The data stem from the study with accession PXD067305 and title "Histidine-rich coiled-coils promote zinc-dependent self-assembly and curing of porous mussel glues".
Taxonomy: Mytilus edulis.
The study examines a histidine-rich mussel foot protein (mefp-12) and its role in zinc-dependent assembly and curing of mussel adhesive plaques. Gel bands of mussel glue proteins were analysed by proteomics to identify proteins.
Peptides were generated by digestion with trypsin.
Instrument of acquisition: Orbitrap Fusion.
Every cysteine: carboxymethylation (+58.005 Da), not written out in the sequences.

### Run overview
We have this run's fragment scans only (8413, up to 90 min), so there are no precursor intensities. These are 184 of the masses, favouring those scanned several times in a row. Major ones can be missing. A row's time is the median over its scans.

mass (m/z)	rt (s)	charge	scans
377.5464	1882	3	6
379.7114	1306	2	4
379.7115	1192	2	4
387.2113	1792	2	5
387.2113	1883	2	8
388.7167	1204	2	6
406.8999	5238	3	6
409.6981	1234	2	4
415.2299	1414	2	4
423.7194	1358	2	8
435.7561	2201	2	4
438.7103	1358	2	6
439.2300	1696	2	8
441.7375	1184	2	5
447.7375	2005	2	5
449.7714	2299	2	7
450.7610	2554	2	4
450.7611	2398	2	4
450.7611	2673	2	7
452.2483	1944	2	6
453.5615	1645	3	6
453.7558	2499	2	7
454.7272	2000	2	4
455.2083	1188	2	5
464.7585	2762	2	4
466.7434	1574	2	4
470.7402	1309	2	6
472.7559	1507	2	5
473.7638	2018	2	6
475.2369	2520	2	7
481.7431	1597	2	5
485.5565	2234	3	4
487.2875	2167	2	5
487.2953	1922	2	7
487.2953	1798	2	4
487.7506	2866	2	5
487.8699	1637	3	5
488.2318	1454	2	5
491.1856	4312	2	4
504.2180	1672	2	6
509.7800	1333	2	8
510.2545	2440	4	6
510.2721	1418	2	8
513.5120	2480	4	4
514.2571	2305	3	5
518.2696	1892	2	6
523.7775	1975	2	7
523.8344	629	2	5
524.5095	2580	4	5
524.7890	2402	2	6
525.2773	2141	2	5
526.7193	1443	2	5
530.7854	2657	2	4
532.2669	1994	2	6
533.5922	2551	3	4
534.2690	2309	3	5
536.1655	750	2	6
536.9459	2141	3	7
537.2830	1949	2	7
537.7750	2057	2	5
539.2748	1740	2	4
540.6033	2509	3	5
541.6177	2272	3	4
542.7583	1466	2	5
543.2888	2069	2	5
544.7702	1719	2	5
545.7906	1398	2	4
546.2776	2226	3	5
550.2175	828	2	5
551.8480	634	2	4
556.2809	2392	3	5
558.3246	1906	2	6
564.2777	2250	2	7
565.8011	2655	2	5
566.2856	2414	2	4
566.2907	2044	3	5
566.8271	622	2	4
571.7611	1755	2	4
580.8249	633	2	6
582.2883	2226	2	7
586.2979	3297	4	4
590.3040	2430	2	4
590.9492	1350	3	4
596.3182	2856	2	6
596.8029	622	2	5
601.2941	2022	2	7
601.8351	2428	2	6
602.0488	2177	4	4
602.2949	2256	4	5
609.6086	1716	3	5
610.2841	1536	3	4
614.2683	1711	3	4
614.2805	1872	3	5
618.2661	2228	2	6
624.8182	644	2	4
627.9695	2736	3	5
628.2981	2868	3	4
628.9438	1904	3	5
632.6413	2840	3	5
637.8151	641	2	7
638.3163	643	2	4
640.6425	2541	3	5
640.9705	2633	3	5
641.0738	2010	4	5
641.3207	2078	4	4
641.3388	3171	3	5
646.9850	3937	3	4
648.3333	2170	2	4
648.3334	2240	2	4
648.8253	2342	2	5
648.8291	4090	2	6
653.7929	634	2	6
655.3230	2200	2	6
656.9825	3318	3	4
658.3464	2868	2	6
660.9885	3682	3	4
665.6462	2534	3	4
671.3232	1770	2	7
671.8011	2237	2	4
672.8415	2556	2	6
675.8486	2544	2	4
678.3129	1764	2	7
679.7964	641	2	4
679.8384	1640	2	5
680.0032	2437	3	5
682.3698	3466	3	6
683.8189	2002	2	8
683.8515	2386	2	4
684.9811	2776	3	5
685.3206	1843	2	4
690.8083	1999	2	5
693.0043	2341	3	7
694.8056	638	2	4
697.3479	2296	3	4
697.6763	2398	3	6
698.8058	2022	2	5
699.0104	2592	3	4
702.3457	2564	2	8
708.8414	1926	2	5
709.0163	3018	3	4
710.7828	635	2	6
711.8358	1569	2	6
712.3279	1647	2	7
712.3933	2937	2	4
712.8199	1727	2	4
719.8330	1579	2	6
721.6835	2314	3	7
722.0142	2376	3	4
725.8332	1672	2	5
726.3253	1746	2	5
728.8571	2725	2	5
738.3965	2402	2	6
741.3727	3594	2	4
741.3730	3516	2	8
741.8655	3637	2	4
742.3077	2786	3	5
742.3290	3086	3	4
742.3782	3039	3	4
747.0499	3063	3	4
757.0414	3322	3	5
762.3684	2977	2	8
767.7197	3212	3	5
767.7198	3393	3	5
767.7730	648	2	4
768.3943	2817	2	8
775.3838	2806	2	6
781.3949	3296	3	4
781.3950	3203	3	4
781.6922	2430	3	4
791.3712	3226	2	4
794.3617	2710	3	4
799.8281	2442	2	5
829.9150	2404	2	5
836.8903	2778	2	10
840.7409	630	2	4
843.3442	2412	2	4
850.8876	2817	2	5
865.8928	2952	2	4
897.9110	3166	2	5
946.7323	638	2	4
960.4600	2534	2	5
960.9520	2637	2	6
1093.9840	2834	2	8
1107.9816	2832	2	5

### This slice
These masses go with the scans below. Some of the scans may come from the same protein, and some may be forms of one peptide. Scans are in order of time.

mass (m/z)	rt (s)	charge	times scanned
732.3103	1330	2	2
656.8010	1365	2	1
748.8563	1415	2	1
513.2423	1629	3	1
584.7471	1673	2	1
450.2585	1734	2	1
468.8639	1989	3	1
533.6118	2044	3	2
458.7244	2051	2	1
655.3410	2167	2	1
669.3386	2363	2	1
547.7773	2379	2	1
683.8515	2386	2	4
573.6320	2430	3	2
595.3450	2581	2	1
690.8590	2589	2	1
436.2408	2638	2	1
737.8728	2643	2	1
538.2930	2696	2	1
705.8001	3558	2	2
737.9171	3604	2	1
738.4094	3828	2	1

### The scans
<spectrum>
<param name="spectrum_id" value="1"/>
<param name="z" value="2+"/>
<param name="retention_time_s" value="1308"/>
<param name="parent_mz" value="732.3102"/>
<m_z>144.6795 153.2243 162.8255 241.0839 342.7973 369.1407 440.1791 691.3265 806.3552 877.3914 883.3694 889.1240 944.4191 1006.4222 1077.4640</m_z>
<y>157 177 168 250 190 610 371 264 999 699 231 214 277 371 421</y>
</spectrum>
Best match: EEQAEADGTADAEK
Confidence in the match: 90%
Protein: MYH6_7 (MEDL_36678, A0A8S3T3B5)
Fragment matches: 241.0839 [b2-H2O+] | 369.1407 [b3-H2O+] | 440.1791 [b4-H2O+] | 691.3265 [y7+] | 806.3552 [y8+] | 877.3914 [y9+] | 1006.4222 [y10+] | 1077.4640 [y11+]

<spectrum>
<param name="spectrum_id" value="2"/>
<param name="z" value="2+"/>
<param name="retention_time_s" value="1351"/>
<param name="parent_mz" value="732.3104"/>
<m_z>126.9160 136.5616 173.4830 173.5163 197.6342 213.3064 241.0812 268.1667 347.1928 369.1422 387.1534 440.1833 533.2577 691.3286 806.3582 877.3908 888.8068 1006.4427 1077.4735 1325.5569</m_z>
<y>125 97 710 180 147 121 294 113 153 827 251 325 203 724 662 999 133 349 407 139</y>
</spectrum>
The same precursor as scan 1. Shared peaks include that scan's y7+, y8+, y9+, y10+ and y11+.
Best match: EEQAEADGTADAEK
Confidence in the match: 99%
Protein: MYH6_7 (MEDL_36678, A0A8S3T3B5)
Fragment matches: 241.0812 [b2-H2O+] | 347.1928 [y3+] | 369.1422 [b3-H2O+] | 387.1534 [b3+] | 440.1833 [b4-H2O+] | 533.2577 [y5+] | 691.3286 [y7+] | 806.3582 [y8+] | 877.3908 [y9+] | 1006.4427 [y10+] | 1077.4735 [y11+]

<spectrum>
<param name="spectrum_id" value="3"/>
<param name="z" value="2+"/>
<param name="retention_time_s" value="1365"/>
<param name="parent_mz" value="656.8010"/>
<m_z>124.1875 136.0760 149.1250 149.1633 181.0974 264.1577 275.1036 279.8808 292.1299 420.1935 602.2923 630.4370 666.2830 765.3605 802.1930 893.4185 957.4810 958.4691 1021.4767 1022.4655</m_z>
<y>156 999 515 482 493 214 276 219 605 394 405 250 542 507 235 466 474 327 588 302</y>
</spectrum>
Best match: YQQQVSEM[+15.9949]QR
Confidence in the match: 90%
Protein: MYH6_7 (MEDL_36678, A0A8S3T3B5)
Fragment matches: 136.0760 [imm Y] | 275.1036 [b2-NH3+] | 292.1299 [b2+] | 420.1935 [b3+] | 602.2923 [y5-CH4SO+] | 666.2830 [y5+] | 765.3605 [y6+] | 893.4185 [y7+] | 957.4810 [y8-CH4SO+] | 1021.4767 [y8+]

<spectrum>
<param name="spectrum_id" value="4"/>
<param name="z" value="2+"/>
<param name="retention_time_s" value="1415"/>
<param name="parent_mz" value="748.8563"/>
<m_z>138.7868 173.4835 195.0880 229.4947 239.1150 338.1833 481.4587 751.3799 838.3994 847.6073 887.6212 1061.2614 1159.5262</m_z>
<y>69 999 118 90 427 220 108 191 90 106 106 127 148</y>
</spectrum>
Best match: THVASYSPAM[+15.9949]TSTK
Confidence in the match: 90%
Protein: Uncharacterized protein (MEDL_40588, A0A8S3T0Z7)
Fragment matches: 239.1150 [b2+] | 338.1833 [b3+] | 838.3994 [y8+] | 1159.5262 [y11+]

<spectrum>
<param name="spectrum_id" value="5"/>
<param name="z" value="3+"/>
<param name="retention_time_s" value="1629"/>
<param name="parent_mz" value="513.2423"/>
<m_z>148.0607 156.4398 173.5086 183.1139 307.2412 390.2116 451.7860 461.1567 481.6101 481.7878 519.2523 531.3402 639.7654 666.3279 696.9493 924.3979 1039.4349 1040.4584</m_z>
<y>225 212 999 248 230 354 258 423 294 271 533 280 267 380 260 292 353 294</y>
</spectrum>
Best match: LQEKDEEFENTR
Confidence in the match: 90%
Protein: MYH6_7 (MEDL_36678, A0A8S3T3B5)
Fragment matches: 390.2116 [y3+] | 519.2523 [y4+] | 666.3279 [y5+] | 924.3979 [y7+] | 1039.4349 [y8+]

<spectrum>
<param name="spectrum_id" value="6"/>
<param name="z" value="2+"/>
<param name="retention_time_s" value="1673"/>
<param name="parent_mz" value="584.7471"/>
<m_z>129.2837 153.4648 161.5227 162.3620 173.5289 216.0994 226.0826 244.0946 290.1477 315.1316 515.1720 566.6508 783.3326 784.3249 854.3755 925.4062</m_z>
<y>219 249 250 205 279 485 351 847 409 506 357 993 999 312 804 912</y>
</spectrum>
Best match: NEAASSFGDDR
Confidence in the match: 90%
Protein: propionyl-CoA carboxylase (MEDL_16822, A0A8S3R5Q7)
Fragment matches: 216.0994 [a2+] | 226.0826 [b2-H2O+] | 244.0946 [b2+] | 290.1477 [y2+] | 315.1316 [b3+] | 783.3326 [y7+] | 854.3755 [y8+] | 925.4062 [y9+]

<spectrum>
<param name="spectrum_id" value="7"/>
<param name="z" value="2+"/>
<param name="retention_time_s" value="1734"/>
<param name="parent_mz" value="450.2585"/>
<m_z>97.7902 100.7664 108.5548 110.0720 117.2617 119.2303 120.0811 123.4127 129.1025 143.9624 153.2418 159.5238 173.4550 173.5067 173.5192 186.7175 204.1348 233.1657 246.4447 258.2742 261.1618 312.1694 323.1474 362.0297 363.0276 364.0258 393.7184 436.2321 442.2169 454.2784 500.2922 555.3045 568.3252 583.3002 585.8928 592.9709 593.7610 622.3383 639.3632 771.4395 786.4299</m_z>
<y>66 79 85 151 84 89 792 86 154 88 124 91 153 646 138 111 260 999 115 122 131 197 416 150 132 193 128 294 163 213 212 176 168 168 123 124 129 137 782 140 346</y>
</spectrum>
Best match: LFANHLGK
Confidence in the match: 99%
Protein: MYH6_7 (MEDL_36678, A0A8S3T3B5)
Fragment matches: 110.0720 [imm H] | 120.0811 [imm F] | 129.1025 [y1-H2O+] | 204.1348 [y2+] | 233.1657 [a2+] | 261.1618 [b2+] | 323.1474 [int ANH] | 393.7184 [y7++] | 436.2321 [int ANHL] | 454.2784 [y4+] | 555.3045 [a5+] | 568.3252 [y5+] | 583.3002 [b5+] | 622.3383 [y6-NH3+] | 639.3632 [y6+] | 786.4299 [y7+]

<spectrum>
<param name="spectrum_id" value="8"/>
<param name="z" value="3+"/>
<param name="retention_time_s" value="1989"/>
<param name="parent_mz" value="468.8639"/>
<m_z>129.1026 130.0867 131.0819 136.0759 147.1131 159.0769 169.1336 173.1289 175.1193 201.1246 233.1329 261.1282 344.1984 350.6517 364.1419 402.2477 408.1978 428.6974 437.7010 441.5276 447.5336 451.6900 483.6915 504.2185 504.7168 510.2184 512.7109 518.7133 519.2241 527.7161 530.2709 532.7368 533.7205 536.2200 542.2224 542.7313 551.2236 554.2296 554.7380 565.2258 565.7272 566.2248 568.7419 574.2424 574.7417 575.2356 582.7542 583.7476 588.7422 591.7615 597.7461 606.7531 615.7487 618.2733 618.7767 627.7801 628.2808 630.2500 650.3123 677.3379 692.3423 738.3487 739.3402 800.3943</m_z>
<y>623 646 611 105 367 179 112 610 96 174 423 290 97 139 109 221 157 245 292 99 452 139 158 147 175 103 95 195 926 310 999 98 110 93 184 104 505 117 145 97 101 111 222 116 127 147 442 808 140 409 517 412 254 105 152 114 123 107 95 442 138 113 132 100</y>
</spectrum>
Best match: no confident match

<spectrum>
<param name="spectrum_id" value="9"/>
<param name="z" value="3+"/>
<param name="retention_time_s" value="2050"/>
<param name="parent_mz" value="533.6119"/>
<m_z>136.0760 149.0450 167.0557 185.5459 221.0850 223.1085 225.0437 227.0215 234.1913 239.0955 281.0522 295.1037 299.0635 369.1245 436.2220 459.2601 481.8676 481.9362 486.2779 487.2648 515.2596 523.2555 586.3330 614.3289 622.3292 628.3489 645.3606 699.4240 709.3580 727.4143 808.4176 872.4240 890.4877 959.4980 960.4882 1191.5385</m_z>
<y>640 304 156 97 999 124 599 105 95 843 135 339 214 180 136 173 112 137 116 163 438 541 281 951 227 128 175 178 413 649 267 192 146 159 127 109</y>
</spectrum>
Best match: TREQVLYSVSAM[+15.9949]AK
Confidence in the match: 99%
Protein: MYH6_7 (MEDL_36678, A0A8S3T3B5)
Fragment matches: 136.0760 [imm Y] | 436.2220 [y4+] | 459.2601 [y5-CH4SO+] | 487.2648 [a4+] | 515.2596 [b4+] | 523.2555 [y5+] | 586.3330 [a5+] | 614.3289 [b5+] | 622.3292 [y6+] | 645.3606 [y7-CH4SO+] | 709.3580 [y7+] | 727.4143 [b6+] | 872.4240 [y8+] | 959.4980 [b8-H2O+] | 960.4882 [b8-NH3+]

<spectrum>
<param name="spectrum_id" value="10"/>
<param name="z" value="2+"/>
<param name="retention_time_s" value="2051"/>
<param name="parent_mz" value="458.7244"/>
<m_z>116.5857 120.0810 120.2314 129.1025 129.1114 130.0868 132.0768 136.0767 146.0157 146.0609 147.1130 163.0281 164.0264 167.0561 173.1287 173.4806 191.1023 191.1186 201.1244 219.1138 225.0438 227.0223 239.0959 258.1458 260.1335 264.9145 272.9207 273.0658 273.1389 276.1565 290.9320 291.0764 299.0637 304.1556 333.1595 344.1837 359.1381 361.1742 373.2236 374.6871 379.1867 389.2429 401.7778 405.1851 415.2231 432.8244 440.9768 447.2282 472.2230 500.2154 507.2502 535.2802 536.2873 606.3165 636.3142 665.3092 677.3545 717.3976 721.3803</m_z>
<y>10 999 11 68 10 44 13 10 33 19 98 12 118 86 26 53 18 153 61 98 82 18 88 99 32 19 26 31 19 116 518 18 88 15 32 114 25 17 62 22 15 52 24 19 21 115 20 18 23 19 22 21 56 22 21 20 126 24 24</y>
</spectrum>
Best match: none found

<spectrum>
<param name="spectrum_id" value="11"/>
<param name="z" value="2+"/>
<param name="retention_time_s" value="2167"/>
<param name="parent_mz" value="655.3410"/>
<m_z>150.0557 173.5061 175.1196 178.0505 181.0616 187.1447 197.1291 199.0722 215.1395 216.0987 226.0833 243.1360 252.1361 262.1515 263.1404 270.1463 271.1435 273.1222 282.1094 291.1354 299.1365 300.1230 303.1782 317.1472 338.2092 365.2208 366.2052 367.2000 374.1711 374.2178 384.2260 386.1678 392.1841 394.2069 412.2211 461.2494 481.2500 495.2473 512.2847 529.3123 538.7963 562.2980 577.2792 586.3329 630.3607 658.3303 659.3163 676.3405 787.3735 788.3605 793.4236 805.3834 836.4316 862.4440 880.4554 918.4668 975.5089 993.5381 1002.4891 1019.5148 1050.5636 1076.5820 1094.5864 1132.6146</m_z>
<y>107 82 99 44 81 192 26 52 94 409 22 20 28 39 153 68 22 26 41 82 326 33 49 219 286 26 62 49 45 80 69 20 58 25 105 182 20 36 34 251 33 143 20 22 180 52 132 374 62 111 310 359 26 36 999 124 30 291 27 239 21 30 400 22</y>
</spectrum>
Best match: SQTISYTPAVSR
Confidence in the match: 99%
Protein: Uncharacterized protein (MEDL_40588, A0A8S3T0Z7)
Fragment matches: 175.1196 [y1+] | 187.1447 [int TI-CO] | 197.1291 [int TI-H2O] | 199.0722 [b2-NH3+] | 215.1395 [int TI] | 216.0987 [b2+] | 252.1361 [int TPA-H2O] | 262.1515 [y2+] | 270.1463 [int TPA] | 299.1365 [b3-H2O+] | 300.1230 [b3-NH3+] | 317.1472 [b3+] | 412.2211 [b4-H2O+] | 512.2847 [y5-NH3+] | 529.3123 [y5+] | 538.7963 [y10-H2O++] | 630.3607 [y6+] | 793.4236 [y7+] | 862.4440 [y8-H2O+] | 880.4554 [y8+] | 993.5381 [y9+] | 1076.5820 [y10-H2O+] | 1094.5864 [y10+]

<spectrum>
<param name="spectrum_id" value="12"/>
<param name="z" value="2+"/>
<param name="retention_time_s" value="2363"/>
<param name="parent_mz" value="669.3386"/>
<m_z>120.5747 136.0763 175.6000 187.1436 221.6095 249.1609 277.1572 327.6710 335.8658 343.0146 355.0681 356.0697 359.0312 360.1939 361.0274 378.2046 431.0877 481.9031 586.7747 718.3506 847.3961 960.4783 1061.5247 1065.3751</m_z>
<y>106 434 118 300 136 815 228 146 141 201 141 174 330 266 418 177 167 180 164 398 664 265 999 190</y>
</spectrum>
Best match: unassigned

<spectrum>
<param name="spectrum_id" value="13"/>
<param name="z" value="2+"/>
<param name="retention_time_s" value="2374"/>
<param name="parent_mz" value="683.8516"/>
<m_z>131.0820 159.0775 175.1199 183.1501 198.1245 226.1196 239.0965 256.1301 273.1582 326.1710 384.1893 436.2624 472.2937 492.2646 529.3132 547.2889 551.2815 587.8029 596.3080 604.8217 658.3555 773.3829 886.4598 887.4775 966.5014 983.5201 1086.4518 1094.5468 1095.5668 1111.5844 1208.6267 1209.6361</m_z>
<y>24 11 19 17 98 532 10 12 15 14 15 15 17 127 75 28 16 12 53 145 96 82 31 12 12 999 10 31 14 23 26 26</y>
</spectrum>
Best match: SAPQPLDEGPSLR
Confidence in the match: 99%
Protein: Uncharacterized protein (MEDL_40588, A0A8S3T0Z7)
Fragment matches: 131.0820 [a2+] | 159.0775 [b2+] | 175.1199 [y1+] | 198.1245 [int PQ-CO] | 226.1196 [int PQ] | 256.1301 [b3+] | 326.1710 [int PLD] | 384.1893 [b4+] | 472.2937 [y4+] | 492.2646 [y9++] | 529.3132 [y5+] | 547.2889 [y10-H2O++] | 551.2815 [int PQPLD] | 596.3080 [y11-NH3++] | 604.8217 [y11++] | 658.3555 [y6+] | 773.3829 [y7+] | 886.4598 [y8+] | 966.5014 [y9-NH3+] | 983.5201 [y9+] | 1094.5468 [y10-NH3+] | 1111.5844 [y10+] | 1208.6267 [y11+] | 1209.6361 [y11+ M+1]

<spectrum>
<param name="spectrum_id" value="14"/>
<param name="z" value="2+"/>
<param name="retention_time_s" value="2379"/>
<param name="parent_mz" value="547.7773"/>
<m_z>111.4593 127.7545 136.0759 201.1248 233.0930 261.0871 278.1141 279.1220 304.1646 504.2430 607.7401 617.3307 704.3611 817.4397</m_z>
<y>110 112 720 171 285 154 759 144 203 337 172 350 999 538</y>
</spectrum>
Best match: YNISLAEER
Confidence in the match: 99%
Protein: E1.3.3.6 (MEDL_4400, A0A8S3PY99)
Fragment matches: 136.0759 [imm Y] | 201.1248 [int IS] | 261.0871 [b2-NH3+] | 278.1141 [b2+] | 304.1646 [y2+] | 504.2430 [y4+] | 617.3307 [y5+] | 704.3611 [y6+] | 817.4397 [y7+]

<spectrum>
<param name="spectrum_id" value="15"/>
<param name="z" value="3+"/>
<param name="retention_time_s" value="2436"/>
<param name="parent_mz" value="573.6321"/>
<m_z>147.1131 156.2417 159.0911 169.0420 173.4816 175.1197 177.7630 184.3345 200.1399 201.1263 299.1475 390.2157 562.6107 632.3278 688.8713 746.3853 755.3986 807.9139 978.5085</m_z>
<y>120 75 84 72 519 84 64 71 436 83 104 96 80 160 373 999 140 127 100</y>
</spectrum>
Best match: NLDIERPTYTNLNR
Confidence in the match: 85%
Next best: none of these (15%)
Protein: Tubulin alpha chain (MEDL_40652, A0A8S3TAK1)
Fragment matches: 175.1197 [y1+] | 200.1399 [a2+] | 632.3278 [y10++] | 688.8713 [y11++] | 746.3853 [y12++] | 978.5085 [y8+]

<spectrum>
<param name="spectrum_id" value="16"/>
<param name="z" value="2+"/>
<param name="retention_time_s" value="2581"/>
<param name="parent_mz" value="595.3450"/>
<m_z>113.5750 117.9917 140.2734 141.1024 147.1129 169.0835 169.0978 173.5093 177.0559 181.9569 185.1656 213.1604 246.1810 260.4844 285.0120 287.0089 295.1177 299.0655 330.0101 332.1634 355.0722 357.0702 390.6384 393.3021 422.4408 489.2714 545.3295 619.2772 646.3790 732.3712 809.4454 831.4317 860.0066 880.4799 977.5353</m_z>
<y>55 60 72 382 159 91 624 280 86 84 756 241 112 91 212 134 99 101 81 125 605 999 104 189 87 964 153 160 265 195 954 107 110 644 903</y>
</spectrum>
Best match: VIPAYTGEIVK
Confidence in the match: 99%
Protein: TAGLN (MEDL_63466, A0A8S3V391)
Fragment matches: 141.1024 [int PA-CO] | 147.1129 [y1+] | 169.0978 [int PA] | 185.1656 [a2+] | 213.1604 [b2+] | 246.1810 [y2+] | 332.1634 [int PAY] | 489.2714 [y9++] | 545.3295 [y5+] | 619.2772 [int PAYTGE] | 646.3790 [y6+] | 809.4454 [y7+] | 831.4317 [b8+] | 880.4799 [y8+] | 977.5353 [y9+]

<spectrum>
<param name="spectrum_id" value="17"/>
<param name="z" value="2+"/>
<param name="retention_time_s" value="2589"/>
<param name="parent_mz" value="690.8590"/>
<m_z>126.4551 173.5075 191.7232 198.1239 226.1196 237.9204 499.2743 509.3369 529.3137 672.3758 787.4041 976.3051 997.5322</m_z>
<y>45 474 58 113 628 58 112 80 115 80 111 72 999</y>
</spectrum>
Best match: SAPQPLDE[+14.0157]GPSLR
Confidence in the match: 40%
Next best: none of these (60%)
Protein: Uncharacterized protein (MEDL_40588, A0A8S3T0Z7), if the peptide is right
Fragment matches: 198.1239 [int PQ-CO] | 226.1196 [int PQ] | 499.2743 [y9++] | 529.3137 [y5+] | 672.3758 [y6+] | 787.4041 [y7+] | 997.5322 [y9+]

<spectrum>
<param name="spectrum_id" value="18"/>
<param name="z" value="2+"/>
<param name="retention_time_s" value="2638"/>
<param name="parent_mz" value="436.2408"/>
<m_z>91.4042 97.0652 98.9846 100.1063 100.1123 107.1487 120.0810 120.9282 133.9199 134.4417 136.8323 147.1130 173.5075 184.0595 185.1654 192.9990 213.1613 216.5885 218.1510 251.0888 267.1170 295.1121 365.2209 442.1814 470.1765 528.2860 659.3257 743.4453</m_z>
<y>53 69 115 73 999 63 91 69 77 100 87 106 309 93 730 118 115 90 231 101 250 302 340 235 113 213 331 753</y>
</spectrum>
Best match: VIMYFAK
Confidence in the match: 98%
Protein: MYH6_7 (MEDL_36678, A0A8S3T3B5)
Fragment matches: 120.0810 [imm F] | 147.1130 [y1+] | 185.1654 [a2+] | 213.1613 [b2+] | 218.1510 [y2+] | 365.2209 [y3+] | 442.1814 [int MYF] | 528.2860 [y4+] | 659.3257 [y5+]

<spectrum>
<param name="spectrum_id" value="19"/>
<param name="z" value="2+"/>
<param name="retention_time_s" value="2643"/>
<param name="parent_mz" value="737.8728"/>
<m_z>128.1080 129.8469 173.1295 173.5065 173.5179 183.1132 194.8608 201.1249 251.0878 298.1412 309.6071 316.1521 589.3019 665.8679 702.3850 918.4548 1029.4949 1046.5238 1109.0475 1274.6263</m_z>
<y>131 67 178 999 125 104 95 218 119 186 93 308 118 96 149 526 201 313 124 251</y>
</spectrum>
Best match: VTDLQSELENAQK
Confidence in the match: 99%
Protein: MYH6_7 (MEDL_36678, A0A8S3T3B5)
Fragment matches: 173.1295 [a2+] | 183.1132 [b2-H2O+] | 201.1249 [b2+] | 298.1412 [b3-H2O+] | 316.1521 [b3+] | 589.3019 [y5+] | 702.3850 [y6+] | 918.4548 [y8+] | 1029.4949 [y9-NH3+] | 1046.5238 [y9+] | 1274.6263 [y11+]

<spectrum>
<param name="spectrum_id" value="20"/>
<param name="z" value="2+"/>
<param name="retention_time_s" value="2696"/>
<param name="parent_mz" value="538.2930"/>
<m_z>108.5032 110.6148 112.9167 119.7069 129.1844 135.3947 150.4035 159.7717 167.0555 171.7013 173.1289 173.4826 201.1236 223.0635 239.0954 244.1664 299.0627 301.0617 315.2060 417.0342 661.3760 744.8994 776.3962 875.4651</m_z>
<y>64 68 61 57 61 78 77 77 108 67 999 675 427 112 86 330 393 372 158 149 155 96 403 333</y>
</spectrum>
Best match: SLVDQAFAPK
Confidence in the match: 99%
Protein: Four and a half LIM domains protein 5,Four and a half LIM domains protein 1,Four and a half LIM domains protein 2,Four and a half LIM domains protein 3,Protein espinas (MEDL_12719, A0A8S3QQN0)
Fragment matches: 173.1289 [a2+] | 201.1236 [b2+] | 244.1664 [y2+] | 315.2060 [y3+] | 776.3962 [y7+] | 875.4651 [y8+]

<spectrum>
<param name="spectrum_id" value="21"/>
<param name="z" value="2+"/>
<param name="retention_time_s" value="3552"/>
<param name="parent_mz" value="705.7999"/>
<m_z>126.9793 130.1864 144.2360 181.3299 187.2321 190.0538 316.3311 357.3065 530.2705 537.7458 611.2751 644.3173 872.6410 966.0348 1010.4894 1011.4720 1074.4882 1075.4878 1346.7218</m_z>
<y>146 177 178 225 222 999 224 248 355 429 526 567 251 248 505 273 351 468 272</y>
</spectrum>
Best match: [+42.0106]-M[+15.9949]FPWM[+15.9949]NPNSGR
Confidence in the match: 85%
Next best: none of these (15%)
Protein: Uncharacterized protein (MEDL_40588, A0A8S3T0Z7)
Fragment matches: 190.0538 [b1+] | 530.2705 [y5+] | 537.7458 [y9++] | 611.2751 [y10++] | 644.3173 [y6+] | 1010.4894 [y9-CH4SO+] | 1074.4882 [y9+] | 1075.4878 [y9+ M+1]

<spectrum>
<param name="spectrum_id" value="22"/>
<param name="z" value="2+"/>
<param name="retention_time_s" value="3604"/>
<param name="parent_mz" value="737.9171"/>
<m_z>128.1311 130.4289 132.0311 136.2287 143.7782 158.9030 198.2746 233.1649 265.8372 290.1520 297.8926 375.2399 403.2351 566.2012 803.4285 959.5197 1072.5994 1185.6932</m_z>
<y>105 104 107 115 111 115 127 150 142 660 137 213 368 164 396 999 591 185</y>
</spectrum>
Best match: AAFLLGVNSNDLLK
Confidence in the match: 90%
Protein: MYH6_7 (MEDL_36678, A0A8S3T3B5)
Fragment matches: 290.1520 [b3+] | 375.2399 [a4+] | 403.2351 [b4+] | 803.4285 [y7+] | 959.5197 [y9+] | 1072.5994 [y10+] | 1185.6932 [y11+]

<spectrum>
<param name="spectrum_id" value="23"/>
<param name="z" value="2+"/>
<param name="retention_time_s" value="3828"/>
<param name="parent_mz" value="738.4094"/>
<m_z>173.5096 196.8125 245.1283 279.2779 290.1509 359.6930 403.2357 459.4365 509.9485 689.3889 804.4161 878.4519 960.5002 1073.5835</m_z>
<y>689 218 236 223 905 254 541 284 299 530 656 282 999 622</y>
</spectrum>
Compared with scan 22, this peptide measures about 0.98 Da heavier. Recurring here: scan 22's b3+ and b4+. Moved by the same mass: that scan's y7+ to 804.4161, y9+ to 960.5002, y10+ to 1073.5835.
Best match: AAFLLGVN[+0.9840]SNDLLK
Confidence in the match: 80%
Next best: AAFLLGVNSN[+0.9840]DLLK (5%)
Protein: MYH6_7 (MEDL_36678, A0A8S3T3B5)
Fragment matches for the leading candidate: 290.1509 [b3+] | 403.2357 [b4+] | 689.3889 [y6+] | 804.4161 [y7+] | 960.5002 [y9+] | 1073.5835 [y10+]

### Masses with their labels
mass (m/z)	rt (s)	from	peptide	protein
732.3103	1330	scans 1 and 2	EEQAEADGTADAEK	MYH6_7 (A0A8S3T3B5)
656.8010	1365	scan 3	YQQQVSEM[+15.9949]QR	MYH6_7 (A0A8S3T3B5)
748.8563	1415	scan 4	THVASYSPAM[+15.9949]TSTK	Uncharacterized protein (A0A8S3T0Z7)
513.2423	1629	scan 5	LQEKDEEFENTR	MYH6_7 (A0A8S3T3B5)
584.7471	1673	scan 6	NEAASSFGDDR	propionyl-CoA carboxylase (A0A8S3R5Q7)
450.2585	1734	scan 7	LFANHLGK	MYH6_7 (A0A8S3T3B5)
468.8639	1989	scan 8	unlabelled	-
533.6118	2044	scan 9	TREQVLYSVSAM[+15.9949]AK	MYH6_7 (A0A8S3T3B5)
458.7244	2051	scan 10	unlabelled	-
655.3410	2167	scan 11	SQTISYTPAVSR	Uncharacterized protein (A0A8S3T0Z7)
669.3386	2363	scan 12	unlabelled	-
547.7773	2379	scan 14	YNISLAEER	E1.3.3.6 (A0A8S3PY99)
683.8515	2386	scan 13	SAPQPLDEGPSLR	Uncharacterized protein (A0A8S3T0Z7)
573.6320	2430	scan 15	NLDIERPTYTNLNR	Tubulin alpha chain (A0A8S3TAK1)
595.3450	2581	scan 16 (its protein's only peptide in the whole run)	VIPAYTGEIVK	TAGLN (A0A8S3V391) (rests on one peptide)
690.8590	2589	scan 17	SAPQPLDE[+14.0157]GPSLR (only a guess)	Uncharacterized protein (A0A8S3T0Z7), if the peptide is right
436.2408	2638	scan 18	VIMYFAK	MYH6_7 (A0A8S3T3B5)
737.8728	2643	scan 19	VTDLQSELENAQK	MYH6_7 (A0A8S3T3B5)
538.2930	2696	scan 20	SLVDQAFAPK	Four and a half LIM domains protein 5,Four and a half LIM domains protein 1,Four and a half LIM domains protein 2,Four and a half LIM domains protein 3,Protein espinas (A0A8S3QQN0)
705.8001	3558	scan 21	[+42.0106]-M[+15.9949]FPWM[+15.9949]NPNSGR	Uncharacterized protein (A0A8S3T0Z7)
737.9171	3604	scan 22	AAFLLGVNSNDLLK	MYH6_7 (A0A8S3T3B5)
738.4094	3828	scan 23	AAFLLGVN[+0.9840]SNDLLK (site uncertain)	MYH6_7 (A0A8S3T3B5)

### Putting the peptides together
- Scans 1, 2, 3, 5, 7, 9, 18, 19, 22 and 23: 8 peptides of MYH6_7 (MEDL_36678, A0A8S3T3B5). These scans cover residues 180-186, 396-423, 442-455, 578-585, 1483-1495, 1599-1610 and 1669-1678 of its 2001 residues.
- Scans 4, 11, 13 and 21: 4 peptides of Uncharacterized protein (MEDL_40588, A0A8S3T0Z7). These scans cover residues 1-11, 43-55, 95-108 and 119-130 of its 194 residues. Scan 17 may belong here too.